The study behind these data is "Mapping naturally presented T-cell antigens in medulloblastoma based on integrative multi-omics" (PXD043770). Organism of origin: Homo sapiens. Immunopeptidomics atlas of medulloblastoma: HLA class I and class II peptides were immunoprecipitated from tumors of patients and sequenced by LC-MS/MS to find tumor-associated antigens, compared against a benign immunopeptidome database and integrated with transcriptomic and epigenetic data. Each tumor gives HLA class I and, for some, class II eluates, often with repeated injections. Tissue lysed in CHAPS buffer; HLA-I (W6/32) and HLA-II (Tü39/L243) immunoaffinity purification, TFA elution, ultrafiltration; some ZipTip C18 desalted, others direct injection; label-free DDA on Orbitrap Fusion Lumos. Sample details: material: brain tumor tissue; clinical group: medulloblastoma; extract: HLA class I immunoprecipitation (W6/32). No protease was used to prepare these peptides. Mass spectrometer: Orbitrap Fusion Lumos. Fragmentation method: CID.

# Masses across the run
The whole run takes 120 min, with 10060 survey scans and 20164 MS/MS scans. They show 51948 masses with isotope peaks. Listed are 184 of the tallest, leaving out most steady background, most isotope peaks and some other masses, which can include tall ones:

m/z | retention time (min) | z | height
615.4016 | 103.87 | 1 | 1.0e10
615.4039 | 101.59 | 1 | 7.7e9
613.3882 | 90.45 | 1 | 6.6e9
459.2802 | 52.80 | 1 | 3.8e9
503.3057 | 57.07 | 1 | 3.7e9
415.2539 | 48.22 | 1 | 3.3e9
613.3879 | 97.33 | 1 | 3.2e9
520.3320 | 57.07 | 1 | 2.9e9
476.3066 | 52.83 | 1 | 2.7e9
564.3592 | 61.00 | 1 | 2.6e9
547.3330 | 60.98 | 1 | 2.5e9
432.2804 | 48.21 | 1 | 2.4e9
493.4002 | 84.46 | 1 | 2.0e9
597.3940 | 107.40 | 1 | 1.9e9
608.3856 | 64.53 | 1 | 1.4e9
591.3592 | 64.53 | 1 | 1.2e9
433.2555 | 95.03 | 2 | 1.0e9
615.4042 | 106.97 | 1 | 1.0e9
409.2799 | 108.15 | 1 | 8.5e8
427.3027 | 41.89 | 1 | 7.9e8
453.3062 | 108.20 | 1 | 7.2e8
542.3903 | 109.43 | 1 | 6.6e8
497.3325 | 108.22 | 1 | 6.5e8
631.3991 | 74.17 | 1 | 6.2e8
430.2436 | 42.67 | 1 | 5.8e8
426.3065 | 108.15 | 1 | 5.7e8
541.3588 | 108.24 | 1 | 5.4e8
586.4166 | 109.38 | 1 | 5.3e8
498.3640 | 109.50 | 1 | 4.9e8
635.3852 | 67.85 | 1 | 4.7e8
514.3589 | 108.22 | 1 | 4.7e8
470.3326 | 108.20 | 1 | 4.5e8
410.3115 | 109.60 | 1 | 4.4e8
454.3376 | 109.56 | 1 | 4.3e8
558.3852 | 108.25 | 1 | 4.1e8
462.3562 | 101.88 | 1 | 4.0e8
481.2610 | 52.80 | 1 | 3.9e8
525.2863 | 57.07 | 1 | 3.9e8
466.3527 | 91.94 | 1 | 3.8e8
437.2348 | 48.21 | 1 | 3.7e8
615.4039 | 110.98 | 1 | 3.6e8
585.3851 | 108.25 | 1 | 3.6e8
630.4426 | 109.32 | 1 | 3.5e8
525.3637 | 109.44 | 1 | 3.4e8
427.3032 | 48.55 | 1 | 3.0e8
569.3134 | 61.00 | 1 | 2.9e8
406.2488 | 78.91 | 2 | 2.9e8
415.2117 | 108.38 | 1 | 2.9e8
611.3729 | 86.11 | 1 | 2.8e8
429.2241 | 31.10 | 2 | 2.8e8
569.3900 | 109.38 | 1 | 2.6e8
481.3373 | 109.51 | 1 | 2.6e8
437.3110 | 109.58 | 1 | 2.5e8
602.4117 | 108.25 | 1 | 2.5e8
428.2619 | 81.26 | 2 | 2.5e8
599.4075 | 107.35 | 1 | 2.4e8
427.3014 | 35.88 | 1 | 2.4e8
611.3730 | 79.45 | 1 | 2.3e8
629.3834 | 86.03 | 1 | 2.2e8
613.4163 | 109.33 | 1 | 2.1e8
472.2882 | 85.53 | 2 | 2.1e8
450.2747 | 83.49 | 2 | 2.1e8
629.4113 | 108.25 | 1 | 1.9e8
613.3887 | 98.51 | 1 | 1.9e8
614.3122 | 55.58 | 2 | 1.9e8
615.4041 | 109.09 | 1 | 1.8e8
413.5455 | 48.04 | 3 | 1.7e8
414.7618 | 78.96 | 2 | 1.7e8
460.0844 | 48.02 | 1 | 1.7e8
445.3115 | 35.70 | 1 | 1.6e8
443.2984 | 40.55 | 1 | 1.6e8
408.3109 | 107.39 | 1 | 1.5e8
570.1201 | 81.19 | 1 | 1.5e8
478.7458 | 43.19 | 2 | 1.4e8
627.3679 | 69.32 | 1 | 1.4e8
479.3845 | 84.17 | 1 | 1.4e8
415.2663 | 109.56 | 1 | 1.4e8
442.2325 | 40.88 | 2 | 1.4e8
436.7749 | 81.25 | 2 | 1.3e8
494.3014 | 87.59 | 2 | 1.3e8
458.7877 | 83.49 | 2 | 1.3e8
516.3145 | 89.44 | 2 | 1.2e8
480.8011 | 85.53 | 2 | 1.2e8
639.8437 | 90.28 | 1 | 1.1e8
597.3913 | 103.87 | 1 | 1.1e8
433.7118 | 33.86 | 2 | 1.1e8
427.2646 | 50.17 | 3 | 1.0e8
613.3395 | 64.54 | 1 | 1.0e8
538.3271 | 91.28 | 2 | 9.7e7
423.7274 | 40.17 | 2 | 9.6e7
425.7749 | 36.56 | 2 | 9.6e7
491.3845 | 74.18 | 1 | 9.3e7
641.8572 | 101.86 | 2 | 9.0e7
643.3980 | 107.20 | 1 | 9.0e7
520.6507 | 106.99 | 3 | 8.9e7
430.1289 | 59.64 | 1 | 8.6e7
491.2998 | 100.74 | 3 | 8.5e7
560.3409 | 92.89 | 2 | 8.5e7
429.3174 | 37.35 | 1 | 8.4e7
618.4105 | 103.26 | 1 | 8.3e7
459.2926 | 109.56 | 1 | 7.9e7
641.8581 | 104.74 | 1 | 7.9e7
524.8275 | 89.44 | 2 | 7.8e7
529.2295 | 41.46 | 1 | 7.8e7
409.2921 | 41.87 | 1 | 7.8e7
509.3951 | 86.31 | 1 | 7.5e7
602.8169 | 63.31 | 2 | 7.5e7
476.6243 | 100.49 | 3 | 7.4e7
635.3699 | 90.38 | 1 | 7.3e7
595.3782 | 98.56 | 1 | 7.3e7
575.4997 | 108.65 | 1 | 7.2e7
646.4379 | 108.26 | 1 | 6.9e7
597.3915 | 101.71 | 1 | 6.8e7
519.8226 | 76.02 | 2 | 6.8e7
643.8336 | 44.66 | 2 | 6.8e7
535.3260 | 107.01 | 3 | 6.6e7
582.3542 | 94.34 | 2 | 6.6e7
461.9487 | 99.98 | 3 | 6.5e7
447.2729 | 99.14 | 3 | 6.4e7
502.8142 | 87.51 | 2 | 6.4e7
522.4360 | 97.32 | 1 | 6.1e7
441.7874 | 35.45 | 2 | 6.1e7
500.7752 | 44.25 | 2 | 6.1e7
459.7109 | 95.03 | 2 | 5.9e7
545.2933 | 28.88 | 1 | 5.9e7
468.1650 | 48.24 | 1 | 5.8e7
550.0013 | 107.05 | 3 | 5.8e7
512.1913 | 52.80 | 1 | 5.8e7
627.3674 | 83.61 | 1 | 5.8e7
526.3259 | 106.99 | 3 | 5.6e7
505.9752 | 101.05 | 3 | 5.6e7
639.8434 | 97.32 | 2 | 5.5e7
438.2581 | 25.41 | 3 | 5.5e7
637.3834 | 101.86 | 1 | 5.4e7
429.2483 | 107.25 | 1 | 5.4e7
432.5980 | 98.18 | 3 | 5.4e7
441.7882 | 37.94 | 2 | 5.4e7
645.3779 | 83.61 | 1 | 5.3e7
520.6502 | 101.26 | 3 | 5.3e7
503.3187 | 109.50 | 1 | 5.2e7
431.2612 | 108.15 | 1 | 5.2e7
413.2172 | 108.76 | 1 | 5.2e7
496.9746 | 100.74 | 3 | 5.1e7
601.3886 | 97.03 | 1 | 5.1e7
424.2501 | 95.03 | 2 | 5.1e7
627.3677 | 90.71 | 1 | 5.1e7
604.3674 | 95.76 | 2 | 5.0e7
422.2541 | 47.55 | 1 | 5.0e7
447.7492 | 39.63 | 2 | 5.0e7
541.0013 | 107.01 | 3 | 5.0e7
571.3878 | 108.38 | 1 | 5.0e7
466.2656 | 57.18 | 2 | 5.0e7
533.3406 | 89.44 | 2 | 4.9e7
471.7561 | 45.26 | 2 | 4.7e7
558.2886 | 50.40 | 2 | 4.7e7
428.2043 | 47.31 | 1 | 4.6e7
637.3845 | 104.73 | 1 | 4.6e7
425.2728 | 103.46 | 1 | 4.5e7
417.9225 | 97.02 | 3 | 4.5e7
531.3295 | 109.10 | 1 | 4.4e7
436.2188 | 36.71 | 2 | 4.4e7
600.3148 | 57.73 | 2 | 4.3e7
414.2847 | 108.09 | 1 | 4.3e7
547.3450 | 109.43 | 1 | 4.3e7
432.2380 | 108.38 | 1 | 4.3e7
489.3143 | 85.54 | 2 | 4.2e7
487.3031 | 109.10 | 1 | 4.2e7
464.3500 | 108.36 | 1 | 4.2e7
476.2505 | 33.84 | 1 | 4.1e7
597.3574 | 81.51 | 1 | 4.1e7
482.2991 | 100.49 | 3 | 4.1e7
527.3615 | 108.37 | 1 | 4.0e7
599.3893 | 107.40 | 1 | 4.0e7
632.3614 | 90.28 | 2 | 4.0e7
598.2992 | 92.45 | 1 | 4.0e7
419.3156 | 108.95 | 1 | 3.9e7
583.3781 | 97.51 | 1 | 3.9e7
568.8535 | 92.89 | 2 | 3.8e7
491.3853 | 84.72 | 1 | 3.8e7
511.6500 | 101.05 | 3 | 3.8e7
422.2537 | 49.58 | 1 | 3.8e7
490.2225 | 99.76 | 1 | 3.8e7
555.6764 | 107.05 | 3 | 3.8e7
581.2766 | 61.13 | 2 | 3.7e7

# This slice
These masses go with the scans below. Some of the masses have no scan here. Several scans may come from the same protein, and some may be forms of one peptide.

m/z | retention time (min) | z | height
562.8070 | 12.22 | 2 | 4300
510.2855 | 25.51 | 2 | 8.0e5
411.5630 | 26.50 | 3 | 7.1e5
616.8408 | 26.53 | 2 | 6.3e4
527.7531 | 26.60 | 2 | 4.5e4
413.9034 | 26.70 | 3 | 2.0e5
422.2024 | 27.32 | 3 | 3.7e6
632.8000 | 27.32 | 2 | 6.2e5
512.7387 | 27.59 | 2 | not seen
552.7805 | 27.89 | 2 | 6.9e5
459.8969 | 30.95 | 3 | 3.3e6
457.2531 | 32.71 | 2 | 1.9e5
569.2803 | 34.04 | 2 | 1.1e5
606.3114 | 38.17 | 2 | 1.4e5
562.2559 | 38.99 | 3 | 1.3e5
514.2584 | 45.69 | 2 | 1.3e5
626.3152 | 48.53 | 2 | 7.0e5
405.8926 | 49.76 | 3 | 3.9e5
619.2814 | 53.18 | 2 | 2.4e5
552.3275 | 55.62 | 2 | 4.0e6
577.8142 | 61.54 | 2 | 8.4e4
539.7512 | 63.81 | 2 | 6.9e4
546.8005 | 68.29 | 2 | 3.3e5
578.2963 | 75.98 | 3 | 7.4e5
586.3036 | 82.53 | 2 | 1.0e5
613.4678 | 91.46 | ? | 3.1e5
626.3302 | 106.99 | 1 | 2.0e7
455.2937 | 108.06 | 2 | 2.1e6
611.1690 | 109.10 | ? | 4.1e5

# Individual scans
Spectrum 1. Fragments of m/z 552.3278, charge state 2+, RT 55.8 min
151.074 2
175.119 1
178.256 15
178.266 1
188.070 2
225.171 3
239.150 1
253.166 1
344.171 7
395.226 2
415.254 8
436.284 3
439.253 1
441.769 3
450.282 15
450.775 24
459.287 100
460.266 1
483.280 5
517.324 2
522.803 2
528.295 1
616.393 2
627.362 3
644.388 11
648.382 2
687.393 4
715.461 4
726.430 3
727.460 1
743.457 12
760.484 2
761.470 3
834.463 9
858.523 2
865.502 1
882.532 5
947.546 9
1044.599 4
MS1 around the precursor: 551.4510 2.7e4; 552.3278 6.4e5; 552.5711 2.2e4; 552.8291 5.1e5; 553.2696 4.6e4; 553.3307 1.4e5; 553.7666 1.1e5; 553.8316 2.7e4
Assigned peaks: y3 +VRW 460.266; y6 +GAV 687.393; y7 +F 834.463; y8 +L 947.546; b6 644.388; b7 +V 743.457; b8^2 +R 450.282; y2-NH3 344.171; b2-NH3 253.166; b5-NH3 528.295; b6-NH3 627.362; b7-NH3 726.430; b8-NH3 882.532; b8-NH3^2 441.769; a6 616.393; a7 715.461
Rank 1: RLFGAVVRW, probability 99%
Protein: BTB/POZ domain-containing protein 1 (BTBD1, Q9H0C5)

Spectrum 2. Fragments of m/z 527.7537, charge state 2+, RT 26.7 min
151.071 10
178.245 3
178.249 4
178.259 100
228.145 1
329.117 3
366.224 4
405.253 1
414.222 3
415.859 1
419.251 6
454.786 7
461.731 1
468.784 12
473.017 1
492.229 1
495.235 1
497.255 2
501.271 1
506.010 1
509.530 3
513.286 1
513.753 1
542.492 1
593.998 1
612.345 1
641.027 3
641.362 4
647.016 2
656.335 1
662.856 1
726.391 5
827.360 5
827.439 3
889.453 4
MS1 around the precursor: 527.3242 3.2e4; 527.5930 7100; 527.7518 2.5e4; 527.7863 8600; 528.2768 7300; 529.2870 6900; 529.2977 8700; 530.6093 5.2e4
Assigned peaks: y2 +YM[+15.9949] 329.117; y7 827.360; y8^2 +R 492.229; b2 +AR 228.145; b6 612.345; b7 +N 726.391; b8 +Y 889.453
Rank 1: ARPSSINYM[+15.9949], probability 90%
Protein: Syntenin-1 (SDCBP, O00560)

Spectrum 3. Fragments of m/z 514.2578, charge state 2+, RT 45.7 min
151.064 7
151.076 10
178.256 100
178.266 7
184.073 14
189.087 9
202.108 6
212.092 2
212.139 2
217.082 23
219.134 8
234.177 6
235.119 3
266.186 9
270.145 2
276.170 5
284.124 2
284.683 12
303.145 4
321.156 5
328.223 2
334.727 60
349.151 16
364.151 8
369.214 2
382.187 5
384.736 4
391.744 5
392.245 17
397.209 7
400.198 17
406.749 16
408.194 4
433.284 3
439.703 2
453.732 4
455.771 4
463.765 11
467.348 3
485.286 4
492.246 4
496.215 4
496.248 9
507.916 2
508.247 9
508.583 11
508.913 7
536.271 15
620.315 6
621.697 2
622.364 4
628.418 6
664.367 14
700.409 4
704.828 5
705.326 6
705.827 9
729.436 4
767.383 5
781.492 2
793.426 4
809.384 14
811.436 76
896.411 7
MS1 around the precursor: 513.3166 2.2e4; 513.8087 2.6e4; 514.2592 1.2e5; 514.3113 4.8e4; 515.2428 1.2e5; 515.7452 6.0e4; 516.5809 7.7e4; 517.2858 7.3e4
Assigned peaks: y2 +SL 219.134; y5 +PGY 536.271; y6 +K 664.367; y7 +F 811.436; b2 +SE 217.082; b3 +F 364.151; b4 +K 492.246; b7 +PGY 809.384; b8 +S 896.411; y7-H2O 793.426; b8-H2O^2 439.703; a2 189.087
Rank 1: SEFKPGYSL, probability 99%
Protein: Probable G-protein coupled receptor 34 (GPR34, Q9UPC5)

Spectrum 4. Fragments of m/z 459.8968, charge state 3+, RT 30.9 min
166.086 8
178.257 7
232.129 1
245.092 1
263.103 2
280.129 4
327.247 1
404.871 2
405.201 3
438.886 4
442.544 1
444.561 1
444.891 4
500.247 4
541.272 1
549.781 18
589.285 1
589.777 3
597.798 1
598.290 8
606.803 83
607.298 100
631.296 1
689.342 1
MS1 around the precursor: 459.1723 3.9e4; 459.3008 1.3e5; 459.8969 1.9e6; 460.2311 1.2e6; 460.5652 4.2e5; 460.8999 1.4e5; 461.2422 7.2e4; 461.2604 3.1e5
Assigned peaks: y1 +F 166.086; y2 +N 280.129; b8^2 500.247; b9^2 +V 549.781; b10^2 +N 606.803; y2-NH3 263.103; b9-NH3^2 541.272; b10-H2O^2 597.798; b10-NH3^2 598.290; prec^2 689.342
Rank 1: LDRNKDQEVNF, probability 90%
Protein: Protein S100-A6 (S100A6, P06703)

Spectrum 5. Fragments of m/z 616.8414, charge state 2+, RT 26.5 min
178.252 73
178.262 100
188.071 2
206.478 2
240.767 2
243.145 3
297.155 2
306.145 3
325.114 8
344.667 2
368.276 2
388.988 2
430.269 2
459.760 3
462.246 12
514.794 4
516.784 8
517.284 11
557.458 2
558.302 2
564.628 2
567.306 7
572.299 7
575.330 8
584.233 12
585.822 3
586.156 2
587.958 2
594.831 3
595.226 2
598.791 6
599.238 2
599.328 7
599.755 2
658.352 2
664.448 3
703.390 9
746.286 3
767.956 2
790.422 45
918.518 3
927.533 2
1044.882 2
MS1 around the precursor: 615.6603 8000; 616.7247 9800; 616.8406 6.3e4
Assigned peaks: y2 +TW 306.145; y3 +R 462.246; y4 +I 575.330; y5 +Q 703.390; y6 +S 790.422; y7 +K 918.518; y7^2 459.760; y8^2 +N 516.784; y9^2 +T 567.306; b6 658.352; b8 +IR 927.533; b9^2 +T 514.794; y4-NH3 558.302; b3-H2O 297.155; y8^2 M+1 517.284
Rank 1: VTNKSQIRTW, probability 99%
Protein: Replication protein A 70 kDa DNA-binding subunit (RPA1, P27694)

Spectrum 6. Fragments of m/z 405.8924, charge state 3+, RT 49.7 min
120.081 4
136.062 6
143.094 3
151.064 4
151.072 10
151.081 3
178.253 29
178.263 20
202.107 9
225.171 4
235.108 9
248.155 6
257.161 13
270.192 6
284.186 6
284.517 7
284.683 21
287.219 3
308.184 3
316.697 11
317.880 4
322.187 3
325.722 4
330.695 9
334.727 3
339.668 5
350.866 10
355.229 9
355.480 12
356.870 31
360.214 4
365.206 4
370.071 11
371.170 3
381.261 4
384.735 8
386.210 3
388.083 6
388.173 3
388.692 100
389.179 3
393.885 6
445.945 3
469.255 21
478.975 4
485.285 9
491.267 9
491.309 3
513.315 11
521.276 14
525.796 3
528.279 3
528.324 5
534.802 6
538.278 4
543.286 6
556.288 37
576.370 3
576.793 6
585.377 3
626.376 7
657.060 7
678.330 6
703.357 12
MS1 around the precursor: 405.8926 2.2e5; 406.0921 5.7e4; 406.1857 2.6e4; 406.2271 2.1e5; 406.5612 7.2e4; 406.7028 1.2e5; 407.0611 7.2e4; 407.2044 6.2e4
Assigned peaks: y2 +RF 322.187; y3 +F 469.255; y4 +S 556.288; y5 +F 703.357; b2 +RL 270.192; b4 +KD 513.315; b4^2 257.161; b5^2 +F 330.695; b8^2 +SFR 525.796; y4-H2O 538.278; y8-H2O^2 521.276; b3-NH3 381.261; b4-H2O^2 248.155; b6-H2O^2 365.206; F immonium 120.081
Rank 1: RLKDFSFRF, probability 99%
Protein: Lysosomal acid phosphatase (ACP2, P11117)

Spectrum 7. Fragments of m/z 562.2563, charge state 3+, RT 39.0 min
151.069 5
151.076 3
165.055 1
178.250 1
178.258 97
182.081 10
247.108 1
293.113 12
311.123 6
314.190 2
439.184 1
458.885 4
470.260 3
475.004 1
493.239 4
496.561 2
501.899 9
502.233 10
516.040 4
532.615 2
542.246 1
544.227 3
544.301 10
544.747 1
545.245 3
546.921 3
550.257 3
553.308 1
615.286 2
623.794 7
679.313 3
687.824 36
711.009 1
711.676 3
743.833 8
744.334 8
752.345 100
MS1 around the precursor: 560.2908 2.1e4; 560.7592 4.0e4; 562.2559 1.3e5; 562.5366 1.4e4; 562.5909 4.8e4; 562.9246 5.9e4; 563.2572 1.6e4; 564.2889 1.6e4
Assigned peaks: y1 +Y 182.081; y2 +E 311.123; y3 +Q 439.184; b8^2 493.239; b9^2 +N 550.257; b10^2 +F 623.794; b11^2 +Q 687.824; b12^2 +E 752.345; y2-H2O 293.113; b10-NH3^2 615.286; b11-NH3^2 679.313; b12-NH3^2 743.833; b12-NH3^2 M+1 744.334
Rank 1: DRNKDQEVNFQEY, probability 90%
Protein: Protein S100-A6 (S100A6, P06703)

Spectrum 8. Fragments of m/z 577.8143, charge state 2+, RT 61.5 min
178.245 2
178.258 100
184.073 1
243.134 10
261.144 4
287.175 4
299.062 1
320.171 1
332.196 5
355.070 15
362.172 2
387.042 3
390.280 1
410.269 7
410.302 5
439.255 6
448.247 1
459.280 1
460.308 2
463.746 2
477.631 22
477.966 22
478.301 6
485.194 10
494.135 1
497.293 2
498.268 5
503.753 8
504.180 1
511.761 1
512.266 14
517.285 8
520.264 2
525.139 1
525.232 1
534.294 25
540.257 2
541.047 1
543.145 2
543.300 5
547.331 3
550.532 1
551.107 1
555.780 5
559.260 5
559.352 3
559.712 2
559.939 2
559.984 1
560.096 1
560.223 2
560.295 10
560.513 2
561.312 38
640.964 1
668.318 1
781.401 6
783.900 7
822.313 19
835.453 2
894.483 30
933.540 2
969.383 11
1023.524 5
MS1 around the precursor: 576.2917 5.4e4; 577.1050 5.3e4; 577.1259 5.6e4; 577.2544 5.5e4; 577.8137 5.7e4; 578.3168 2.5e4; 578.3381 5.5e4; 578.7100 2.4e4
Assigned peaks: y2 +EI 261.144; y7 835.453; b2 +YR 320.171; b4 +YG 540.257; b5 +Q 668.318; b6 +L 781.401; b7 +I 894.483; b8 +E 1023.524; b8^2 512.266; y2-H2O 243.134; b8-NH3^2 503.753
Rank 1: YRYGQLIEI, probability 99%
Protein: Pachytene checkpoint protein 2 homolog (TRIP13, Q15645)

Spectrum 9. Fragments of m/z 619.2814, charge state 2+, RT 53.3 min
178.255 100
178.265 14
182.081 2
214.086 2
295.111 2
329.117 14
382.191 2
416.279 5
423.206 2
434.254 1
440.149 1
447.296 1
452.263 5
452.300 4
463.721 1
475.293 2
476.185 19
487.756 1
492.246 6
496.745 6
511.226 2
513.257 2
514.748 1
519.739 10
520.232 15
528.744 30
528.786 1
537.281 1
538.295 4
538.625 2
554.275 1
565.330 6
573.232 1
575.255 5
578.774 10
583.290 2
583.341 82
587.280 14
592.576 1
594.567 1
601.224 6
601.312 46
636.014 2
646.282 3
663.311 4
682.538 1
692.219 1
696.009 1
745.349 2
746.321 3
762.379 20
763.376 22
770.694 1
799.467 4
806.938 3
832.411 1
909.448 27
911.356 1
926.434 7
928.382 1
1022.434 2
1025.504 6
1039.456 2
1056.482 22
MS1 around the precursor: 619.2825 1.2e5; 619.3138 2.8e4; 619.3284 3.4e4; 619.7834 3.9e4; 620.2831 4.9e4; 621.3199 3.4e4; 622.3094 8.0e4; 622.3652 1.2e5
Assigned peaks: y1 +Y 182.081; y2 +M[+15.9949] 329.117; y3 +F 476.185; y4 +V 575.255; y6 +GN 746.321; y8 +FE 1022.434; b4 492.246; b6 +GN 663.311; b7 +V 762.379; b8 +F 909.448; b9 +M[+15.9949] 1056.482; b9^2 528.744; b6-NH3 646.282; b7-NH3 745.349; b9-NH3 1039.456; b9-H2O^2 519.739; b9-NH3^2 520.232; prec-CH4SO^2 587.280
Rank 1: KSFEGNVFM[+15.9949]Y, probability 99%
Protein: Cell cycle control protein 50A (TMEM30A, Q9NV96)

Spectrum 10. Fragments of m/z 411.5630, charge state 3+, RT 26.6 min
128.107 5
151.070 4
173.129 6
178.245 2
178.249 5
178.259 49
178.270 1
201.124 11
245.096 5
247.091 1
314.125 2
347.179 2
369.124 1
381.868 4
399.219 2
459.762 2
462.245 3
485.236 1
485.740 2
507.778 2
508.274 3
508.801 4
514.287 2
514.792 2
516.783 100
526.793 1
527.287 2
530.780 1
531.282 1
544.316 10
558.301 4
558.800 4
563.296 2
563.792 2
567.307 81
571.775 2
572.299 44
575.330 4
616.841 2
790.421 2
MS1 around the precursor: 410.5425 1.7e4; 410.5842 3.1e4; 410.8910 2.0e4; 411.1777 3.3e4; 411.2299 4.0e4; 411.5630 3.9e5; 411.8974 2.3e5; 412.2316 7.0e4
The same neutral mass as scan 5, in a different charge state and at about the same time. Shared peaks include that scan's b9^2, y3, y4, y6, y7^2, y8^2 and y9^2.
Assigned peaks: y3 +RTW 462.245; y4 +I 575.330; y6 +SQ 790.421; y7^2 +K 459.762; y8^2 +N 516.783; y9^2 +T 567.307; b2 +VT 201.124; b9^2 514.792; y4-NH3 558.301; y8-H2O^2 507.778; y8-NH3^2 508.274; a2 173.129; prec^2 616.841
Rank 1: VTNKSQIRTW, probability 99%
Protein: Replication protein A 70 kDa DNA-binding subunit (RPA1, P27694)

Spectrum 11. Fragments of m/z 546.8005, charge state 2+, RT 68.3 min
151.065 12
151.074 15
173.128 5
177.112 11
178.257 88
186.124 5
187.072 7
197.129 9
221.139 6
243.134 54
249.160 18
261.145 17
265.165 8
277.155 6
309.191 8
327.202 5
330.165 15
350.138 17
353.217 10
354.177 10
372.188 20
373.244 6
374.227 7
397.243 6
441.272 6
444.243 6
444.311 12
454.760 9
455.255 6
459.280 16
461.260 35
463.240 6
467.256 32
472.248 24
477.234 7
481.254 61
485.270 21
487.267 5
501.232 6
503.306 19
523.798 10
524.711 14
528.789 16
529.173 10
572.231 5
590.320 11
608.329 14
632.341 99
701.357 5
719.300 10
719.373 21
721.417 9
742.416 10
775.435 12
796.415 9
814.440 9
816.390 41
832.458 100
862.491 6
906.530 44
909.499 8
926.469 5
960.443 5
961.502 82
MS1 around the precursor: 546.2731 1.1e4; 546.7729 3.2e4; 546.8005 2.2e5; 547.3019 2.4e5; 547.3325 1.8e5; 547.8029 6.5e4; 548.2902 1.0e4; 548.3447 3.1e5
Assigned peaks: y2 +EL 261.145; y3 +L 374.227; y4 +S 461.260; y5 +F 608.329; y6 +L 721.417; y8 +GK 906.530; b2 +GE 187.072; b4 +GK 372.188; b5 +L 485.270; b6 +F 632.341; b7 +S 719.373; b8 +L 832.458; b9 +E 961.502; b9^2 481.254; y2-H2O 243.134; y5-H2O 590.320; b4-H2O 354.177; b7-H2O 701.357; b8-H2O 814.440; b9-H2O^2 472.248; internal-GK 186.124; internal-SLE 330.165; internal-FSLE 477.234
Rank 1: GEGKLFSLEL, probability 99%
Protein: Replication protein A 70 kDa DNA-binding subunit (RPA1, P27694)

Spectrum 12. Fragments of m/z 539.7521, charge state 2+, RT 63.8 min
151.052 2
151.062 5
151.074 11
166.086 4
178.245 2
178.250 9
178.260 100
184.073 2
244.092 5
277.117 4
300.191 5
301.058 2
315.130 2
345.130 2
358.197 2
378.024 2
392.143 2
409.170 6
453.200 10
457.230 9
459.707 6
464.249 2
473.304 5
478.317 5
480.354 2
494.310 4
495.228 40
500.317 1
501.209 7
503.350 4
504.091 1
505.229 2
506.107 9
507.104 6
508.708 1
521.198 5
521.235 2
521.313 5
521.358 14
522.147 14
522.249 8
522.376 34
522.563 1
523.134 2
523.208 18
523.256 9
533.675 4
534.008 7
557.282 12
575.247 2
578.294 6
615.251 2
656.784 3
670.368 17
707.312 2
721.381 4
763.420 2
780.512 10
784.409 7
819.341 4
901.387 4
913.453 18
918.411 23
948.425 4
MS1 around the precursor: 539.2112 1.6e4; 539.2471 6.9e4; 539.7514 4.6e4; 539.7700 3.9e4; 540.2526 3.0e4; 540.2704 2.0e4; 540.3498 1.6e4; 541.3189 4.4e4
Assigned peaks: y5 464.249; y6 +N 578.294; b2 +NE 244.092; b3 +A 315.130; b4 +W 501.209; b5 +N 615.251; b7 +GF 819.341; b8 +V 918.411; b8-NH3 901.387
Rank 1: NEAWNGFVAA, probability 90%
Protein: Apolipoprotein L1 (APOL1, O14791)

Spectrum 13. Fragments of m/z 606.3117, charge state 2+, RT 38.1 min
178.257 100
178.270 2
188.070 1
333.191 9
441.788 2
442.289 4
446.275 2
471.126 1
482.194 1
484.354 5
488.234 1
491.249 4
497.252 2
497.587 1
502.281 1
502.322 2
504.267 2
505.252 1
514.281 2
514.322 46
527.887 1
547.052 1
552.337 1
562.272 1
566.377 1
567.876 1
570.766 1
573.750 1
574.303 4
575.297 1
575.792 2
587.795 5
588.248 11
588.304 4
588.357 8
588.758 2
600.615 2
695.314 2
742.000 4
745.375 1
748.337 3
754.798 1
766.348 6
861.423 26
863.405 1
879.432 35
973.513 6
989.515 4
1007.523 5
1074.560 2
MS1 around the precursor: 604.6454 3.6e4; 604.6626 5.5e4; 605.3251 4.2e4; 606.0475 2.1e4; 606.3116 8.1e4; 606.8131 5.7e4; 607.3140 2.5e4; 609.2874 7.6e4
Assigned peaks: y2 +KW 333.191; y3 +I 446.275; y8 973.513; y9 +T 1074.560; b4 482.194; b6 +VN 695.314; b7 +A 766.348; b8 +I 879.432; b9 +K 1007.523; b9^2 504.267; b7-H2O 748.337; b8-H2O 861.423; b9-H2O 989.515
Rank 1: HTNEVNAIKW, probability 99%
Protein: F-box-like/WD repeat-containing protein TBL1Y (TBL1Y, Q9BQ87) (or a close relative)

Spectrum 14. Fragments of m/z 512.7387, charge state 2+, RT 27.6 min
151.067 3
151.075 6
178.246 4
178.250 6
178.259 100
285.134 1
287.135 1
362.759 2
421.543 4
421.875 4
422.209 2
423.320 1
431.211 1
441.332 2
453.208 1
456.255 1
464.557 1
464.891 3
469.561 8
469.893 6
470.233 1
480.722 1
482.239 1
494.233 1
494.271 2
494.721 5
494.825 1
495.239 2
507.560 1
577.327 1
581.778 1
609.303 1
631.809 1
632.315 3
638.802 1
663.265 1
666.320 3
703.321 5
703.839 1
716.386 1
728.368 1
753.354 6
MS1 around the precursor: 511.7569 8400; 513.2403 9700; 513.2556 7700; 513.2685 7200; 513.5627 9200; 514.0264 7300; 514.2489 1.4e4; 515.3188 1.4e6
Assigned peaks: y3 +RDY 453.208; y5 +GV 609.303; y6 +G 666.320; y7 +S 753.354; b8 728.368; b9^2 +D 422.209
Rank 1: GDVSGGVRDY, probability 90%
Protein: Actin-binding LIM protein 1 (ABLIM1, O14639)

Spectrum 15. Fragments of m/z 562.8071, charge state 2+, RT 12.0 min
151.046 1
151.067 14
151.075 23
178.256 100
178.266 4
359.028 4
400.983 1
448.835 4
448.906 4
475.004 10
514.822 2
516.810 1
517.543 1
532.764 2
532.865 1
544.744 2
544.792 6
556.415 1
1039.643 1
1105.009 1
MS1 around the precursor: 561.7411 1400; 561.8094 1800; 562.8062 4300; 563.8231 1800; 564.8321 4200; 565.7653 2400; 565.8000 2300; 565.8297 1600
Assigned peaks: no ion series assigned
Rank 1: none found

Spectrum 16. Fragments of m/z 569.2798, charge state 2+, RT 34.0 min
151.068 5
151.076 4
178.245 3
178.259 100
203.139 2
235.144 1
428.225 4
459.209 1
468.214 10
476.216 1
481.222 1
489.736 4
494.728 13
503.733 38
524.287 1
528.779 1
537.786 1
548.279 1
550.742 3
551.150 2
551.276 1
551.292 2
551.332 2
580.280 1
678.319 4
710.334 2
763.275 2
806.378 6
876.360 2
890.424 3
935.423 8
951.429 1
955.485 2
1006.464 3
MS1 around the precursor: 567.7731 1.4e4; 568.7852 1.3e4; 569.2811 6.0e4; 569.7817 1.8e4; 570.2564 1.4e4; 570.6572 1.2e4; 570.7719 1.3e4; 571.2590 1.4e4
Assigned peaks: y2 +AL 203.139; y6 710.334; b4 428.225; b6 +SY 678.319; b7 +Q 806.378; b8 +E 935.423; b8^2 468.214; b9 +A 1006.464; b9^2 503.733; b8-H2O^2 459.209; b9-H2O^2 494.728
Rank 1: REAASYQEAL, probability 99%
Protein: Glial fibrillary acidic protein (GFAP, P14136)

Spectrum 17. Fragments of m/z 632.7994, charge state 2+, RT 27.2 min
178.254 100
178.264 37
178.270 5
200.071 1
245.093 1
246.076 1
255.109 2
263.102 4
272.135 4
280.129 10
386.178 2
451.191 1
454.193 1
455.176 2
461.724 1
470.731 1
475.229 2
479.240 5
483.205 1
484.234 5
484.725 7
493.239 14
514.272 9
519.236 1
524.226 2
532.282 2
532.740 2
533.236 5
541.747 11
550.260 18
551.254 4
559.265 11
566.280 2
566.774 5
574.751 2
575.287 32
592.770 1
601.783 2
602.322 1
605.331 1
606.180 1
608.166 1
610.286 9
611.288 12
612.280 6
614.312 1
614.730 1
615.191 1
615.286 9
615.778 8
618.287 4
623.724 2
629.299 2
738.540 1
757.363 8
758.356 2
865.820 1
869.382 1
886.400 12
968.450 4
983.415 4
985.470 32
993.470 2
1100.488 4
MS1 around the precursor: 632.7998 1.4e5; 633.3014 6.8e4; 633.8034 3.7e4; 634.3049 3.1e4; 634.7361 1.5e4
Compared with scan 4, this peptide measures about 113.08 Da lighter. Shared peaks include that scan's y2. Moved by the same mass, divided by the ion's charge: scan 4's b9^2 to 493.239 (b8^2 here), b10^2 to 550.260 (b9^2 here).
Assigned peaks: y2 +NF 280.129; y8 993.470; y9^2 +R 575.287; b2 +DR 272.135; b3 +N 386.178; b4 +K 514.272; b5 +D 629.299; b6 +Q 757.363; b7 +E 886.400; b8 +V 985.470; b8^2 493.239; b9^2 +N 550.260; y2-NH3 263.102; y5-H2O 618.287; y9-H2O^2 566.280; y9-NH3^2 566.774; b2-NH3 255.109; b5-H2O 611.288; b5-NH3 612.280; b7-NH3 869.382; b8-NH3 968.450; b8-H2O^2 484.234; b8-NH3^2 484.725; b9-NH3^2 541.747
Rank 1: DRNKDQEVNF, probability 99%
Protein: Protein S100-A6 (S100A6, P06703)

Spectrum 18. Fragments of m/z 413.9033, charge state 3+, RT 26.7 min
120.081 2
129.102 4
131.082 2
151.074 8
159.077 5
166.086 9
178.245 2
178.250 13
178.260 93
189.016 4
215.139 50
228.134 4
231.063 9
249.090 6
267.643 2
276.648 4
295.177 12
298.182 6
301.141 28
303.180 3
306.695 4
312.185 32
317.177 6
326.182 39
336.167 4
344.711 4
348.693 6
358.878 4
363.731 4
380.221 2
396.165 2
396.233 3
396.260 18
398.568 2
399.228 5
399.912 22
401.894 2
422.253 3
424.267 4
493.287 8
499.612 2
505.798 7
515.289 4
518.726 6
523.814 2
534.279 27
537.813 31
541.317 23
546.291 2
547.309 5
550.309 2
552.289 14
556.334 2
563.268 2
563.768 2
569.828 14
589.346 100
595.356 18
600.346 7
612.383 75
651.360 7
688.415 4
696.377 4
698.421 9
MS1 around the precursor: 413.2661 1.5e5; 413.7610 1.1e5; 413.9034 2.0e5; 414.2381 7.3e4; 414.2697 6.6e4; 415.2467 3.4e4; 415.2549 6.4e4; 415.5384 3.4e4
Assigned peaks: y1 +F 166.086; y5 589.346; y5^2 295.177; y6 +V 688.415; y6^2 344.711; y9^2 +GKH 505.798; y10^2 +A 541.317; y11^2 +G 569.828; y11^3 380.221; b2 +TG 159.077; b6 552.289; b6^2 276.648; b7 +V 651.360; b7^2 326.182; b11^2 537.813; b6-H2O 534.279; b6-H2O^2 267.643; b7-H2O^2 317.177; a2 131.082; internal-GKHV 422.253; internal-VPRA 424.267; F immonium 120.081
Rank 1: TGAGKHVPRAVF, probability 99%
Protein: Tubulin alpha-1B chain (TUBA1B, P68363) (or a close relative)

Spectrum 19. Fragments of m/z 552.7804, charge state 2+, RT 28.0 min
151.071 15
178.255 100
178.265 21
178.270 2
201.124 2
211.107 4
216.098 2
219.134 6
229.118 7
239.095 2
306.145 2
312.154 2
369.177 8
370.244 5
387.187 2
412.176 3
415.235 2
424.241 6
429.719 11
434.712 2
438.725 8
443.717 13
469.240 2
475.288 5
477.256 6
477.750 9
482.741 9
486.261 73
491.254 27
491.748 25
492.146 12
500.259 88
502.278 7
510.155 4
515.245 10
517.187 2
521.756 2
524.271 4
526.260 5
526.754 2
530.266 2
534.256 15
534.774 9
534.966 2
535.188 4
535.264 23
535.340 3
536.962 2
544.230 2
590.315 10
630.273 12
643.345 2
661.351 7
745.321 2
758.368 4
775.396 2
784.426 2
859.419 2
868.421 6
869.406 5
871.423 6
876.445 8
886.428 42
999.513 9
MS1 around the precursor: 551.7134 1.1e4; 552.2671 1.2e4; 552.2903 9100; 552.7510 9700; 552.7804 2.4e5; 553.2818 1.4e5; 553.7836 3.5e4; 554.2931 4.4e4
Assigned peaks: y2 +LS 219.134; y4 +KQ 475.288; y5 +D 590.315; y6 +A 661.351; y7 +N 775.396; y8 +T 876.445; y8^2 438.725; b2 +LD 229.118; b5 +TNA 515.245; b6 +D 630.273; b7 +K 758.368; b8 +Q 886.428; b8^2 443.717; b9 +L 999.513; b9^2 500.259; y6-H2O 643.345; y8-NH3 859.419; y8-H2O^2 429.719; b2-H2O 211.107; b3-H2O 312.154; b8-H2O 868.421; b8-NH3 869.406; b8-H2O^2 434.712; b9-H2O^2 491.254; b9-NH3^2 491.748; a2 201.124; internal-TN 216.098; internal-KQL 370.244
Rank 1: LDTNADKQLS, probability 99%
Protein: Protein S100-A9 (S100A9, P06702)

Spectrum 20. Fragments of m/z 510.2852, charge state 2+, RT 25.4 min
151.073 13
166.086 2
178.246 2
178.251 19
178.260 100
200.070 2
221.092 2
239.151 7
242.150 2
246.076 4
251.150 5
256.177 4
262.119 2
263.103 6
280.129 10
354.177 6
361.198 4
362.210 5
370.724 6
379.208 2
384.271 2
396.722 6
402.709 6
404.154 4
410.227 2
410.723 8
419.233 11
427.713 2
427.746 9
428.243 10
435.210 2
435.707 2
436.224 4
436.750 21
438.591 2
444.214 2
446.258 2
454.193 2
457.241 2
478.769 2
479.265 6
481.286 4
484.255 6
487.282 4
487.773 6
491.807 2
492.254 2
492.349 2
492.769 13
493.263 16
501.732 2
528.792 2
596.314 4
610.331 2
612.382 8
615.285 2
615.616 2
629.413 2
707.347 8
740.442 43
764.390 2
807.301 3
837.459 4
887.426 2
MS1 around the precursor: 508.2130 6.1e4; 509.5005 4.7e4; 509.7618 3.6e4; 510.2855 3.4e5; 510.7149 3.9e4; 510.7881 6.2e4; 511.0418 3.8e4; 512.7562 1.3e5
Assigned peaks: y1 +F 166.086; y2 +N 280.129; y6 764.390; b2 +VR 256.177; b3 +K 384.271; b5 +DL 612.382; b6 +Q 740.442; b6^2 370.724; b7^2 +N 427.746; y2-H2O 262.119; y2-NH3 263.103; b2-NH3 239.151; b4-H2O 481.286; b6-NH3^2 362.210; b7-NH3 837.459; b7-NH3^2 419.233
Rank 1: VRKDLQNF, probability 99%
Protein: Protein S100-A9 (S100A9, P06702)

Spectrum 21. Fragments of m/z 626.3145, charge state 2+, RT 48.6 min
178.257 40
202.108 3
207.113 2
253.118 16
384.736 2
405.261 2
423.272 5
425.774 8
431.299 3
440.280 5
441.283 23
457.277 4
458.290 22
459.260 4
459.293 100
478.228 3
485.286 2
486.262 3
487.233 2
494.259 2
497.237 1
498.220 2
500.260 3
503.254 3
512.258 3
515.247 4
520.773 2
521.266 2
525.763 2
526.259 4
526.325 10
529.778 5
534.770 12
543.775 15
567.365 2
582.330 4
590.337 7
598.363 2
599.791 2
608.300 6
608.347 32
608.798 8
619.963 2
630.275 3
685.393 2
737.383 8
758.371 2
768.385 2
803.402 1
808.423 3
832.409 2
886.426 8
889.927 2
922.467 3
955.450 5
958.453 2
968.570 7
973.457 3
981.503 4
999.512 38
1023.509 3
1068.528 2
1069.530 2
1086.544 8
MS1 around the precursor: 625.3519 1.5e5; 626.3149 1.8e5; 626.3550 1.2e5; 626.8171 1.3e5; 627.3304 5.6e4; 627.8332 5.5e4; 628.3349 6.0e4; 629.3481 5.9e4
Compared with scan 19, the neutral mass is about 147.07 Da heavier. Shared peaks include that scan's b5, b6, b7, b8, b9 and b9^2. Moved by the same mass, divided by the ion's charge: that scan's y5 to 737.383 (y6 here), y6 to 808.423 (y7 here), y7 to 922.467 (y8 here), y8 to 1023.509 (y9 here), y8^2 to 512.258 (y9^2 here).
Assigned peaks: y2 +SF 253.118; y4 +QL 494.259; y6 +DK 737.383; y7 +A 808.423; y8 +N 922.467; y9 +T 1023.509; y9^2 512.258; b5 515.247; b6 +D 630.275; b7 +K 758.371; b8 +Q 886.426; b9 +L 999.512; b9^2 500.260; b10 +S 1086.544; b10^2 543.775; y9-H2O^2 503.254; b5-H2O 497.237; b5-NH3 498.220; b9-H2O 981.503; b10-H2O 1068.528; b10-NH3 1069.530; b10-H2O^2 534.770; internal-KQLS 457.277
Rank 1: LDTNADKQLSF, probability 99%
Protein: Protein S100-A9 (S100A9, P06702)

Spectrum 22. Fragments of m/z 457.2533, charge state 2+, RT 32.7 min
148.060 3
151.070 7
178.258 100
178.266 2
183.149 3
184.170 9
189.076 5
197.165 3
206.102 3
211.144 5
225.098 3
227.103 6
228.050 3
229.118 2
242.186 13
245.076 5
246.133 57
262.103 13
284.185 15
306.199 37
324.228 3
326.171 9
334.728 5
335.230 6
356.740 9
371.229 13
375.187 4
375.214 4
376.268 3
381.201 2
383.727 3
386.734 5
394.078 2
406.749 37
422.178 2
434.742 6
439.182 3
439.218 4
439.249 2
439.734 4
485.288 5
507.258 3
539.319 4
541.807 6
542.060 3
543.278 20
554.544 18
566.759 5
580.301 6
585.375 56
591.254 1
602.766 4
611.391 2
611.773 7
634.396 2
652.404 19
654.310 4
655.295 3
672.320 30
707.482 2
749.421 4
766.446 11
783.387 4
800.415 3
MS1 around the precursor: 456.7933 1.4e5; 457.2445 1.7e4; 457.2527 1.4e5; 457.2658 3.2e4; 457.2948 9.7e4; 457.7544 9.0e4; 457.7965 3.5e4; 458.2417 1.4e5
Assigned peaks: y1 +E 148.060; y2 +N 262.103; y3 +L 375.187; y5 +PA 543.278; y6 +E 672.320; y7 +K 800.415; b2 +LK 242.186; b3 +E 371.229; b5 +PA 539.319; b6 +L 652.404; b7 +N 766.446; b7^2 383.727; y2-NH3 245.076; y6-H2O 654.310; y6-NH3 655.295; y7-NH3 783.387; b6-H2O 634.396; b7-NH3 749.421; b7-NH3^2 375.214
Rank 1: LKEPALNE, probability 99%
Protein: Proteasome activator complex subunit 1 (PSME1, Q06323)

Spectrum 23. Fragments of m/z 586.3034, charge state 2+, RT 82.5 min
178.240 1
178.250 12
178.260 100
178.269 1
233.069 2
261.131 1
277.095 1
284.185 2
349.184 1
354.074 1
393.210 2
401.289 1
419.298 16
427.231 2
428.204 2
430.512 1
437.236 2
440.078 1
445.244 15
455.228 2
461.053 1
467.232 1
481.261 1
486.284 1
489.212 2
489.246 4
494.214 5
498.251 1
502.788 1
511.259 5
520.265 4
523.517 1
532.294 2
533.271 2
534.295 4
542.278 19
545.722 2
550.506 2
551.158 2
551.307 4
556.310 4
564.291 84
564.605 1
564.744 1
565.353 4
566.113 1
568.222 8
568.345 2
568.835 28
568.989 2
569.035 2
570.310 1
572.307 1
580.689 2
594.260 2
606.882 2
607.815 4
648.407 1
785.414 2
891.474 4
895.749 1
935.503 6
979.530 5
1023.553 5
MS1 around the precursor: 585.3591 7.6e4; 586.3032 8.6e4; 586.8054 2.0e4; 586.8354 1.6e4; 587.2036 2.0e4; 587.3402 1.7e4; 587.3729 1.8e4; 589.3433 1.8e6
Assigned peaks: no ion series assigned
Rank 1: none found

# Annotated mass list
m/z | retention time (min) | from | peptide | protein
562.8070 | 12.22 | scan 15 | no label | -
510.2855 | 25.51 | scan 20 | VRKDLQNF | S100A9
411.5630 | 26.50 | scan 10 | VTNKSQIRTW | RPA1
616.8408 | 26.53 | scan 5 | VTNKSQIRTW | RPA1
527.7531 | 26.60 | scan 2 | ARPSSINYM[+15.9949] | SDCBP
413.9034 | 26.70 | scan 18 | TGAGKHVPRAVF | TUBA1B (or a close relative)
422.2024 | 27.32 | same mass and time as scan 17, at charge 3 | DRNKDQEVNF | S100A6
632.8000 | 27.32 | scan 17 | DRNKDQEVNF | S100A6
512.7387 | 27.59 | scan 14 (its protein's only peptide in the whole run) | GDVSGGVRDY | ABLIM1 (rests on one peptide)
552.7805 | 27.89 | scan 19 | LDTNADKQLS | S100A9
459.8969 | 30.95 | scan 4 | LDRNKDQEVNF | S100A6
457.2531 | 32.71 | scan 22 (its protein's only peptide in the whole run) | LKEPALNE | PSME1 (rests on one peptide)
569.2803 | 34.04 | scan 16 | REAASYQEAL | GFAP
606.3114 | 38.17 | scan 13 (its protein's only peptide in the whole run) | HTNEVNAIKW | TBL1Y (or a close relative) (rests on one peptide)
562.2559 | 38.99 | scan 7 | DRNKDQEVNFQEY | S100A6
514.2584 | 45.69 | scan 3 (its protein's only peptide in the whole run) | SEFKPGYSL | GPR34 (rests on one peptide)
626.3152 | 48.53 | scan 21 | LDTNADKQLSF | S100A9
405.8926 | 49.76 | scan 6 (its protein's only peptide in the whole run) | RLKDFSFRF | ACP2 (rests on one peptide)
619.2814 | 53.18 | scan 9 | KSFEGNVFM[+15.9949]Y | TMEM30A
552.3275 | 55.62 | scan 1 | RLFGAVVRW | BTBD1
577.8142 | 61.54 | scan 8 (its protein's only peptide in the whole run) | YRYGQLIEI | TRIP13 (rests on one peptide)
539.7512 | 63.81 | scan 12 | NEAWNGFVAA | APOL1
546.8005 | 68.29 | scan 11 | GEGKLFSLEL | RPA1
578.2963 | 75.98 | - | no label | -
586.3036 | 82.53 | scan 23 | no label | -
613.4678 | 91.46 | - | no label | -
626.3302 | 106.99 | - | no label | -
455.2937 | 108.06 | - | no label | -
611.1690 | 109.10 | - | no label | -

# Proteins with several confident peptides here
- Scans 4, 7 and 17: 3 peptides of Protein S100-A6 (S100A6, P06703). These scans cover residues 60-73 of its 90 residues.
- Scans 5, 10 and 11: 2 peptides of Replication protein A 70 kDa DNA-binding subunit (RPA1, P27694). These scans cover residues 203-212 and 217-226 of its 616 residues.
- Scans 19, 20 and 21: 3 peptides of Protein S100-A9 (S100A9, P06702). These scans cover residues 41-48 and 66-76 of its 114 residues.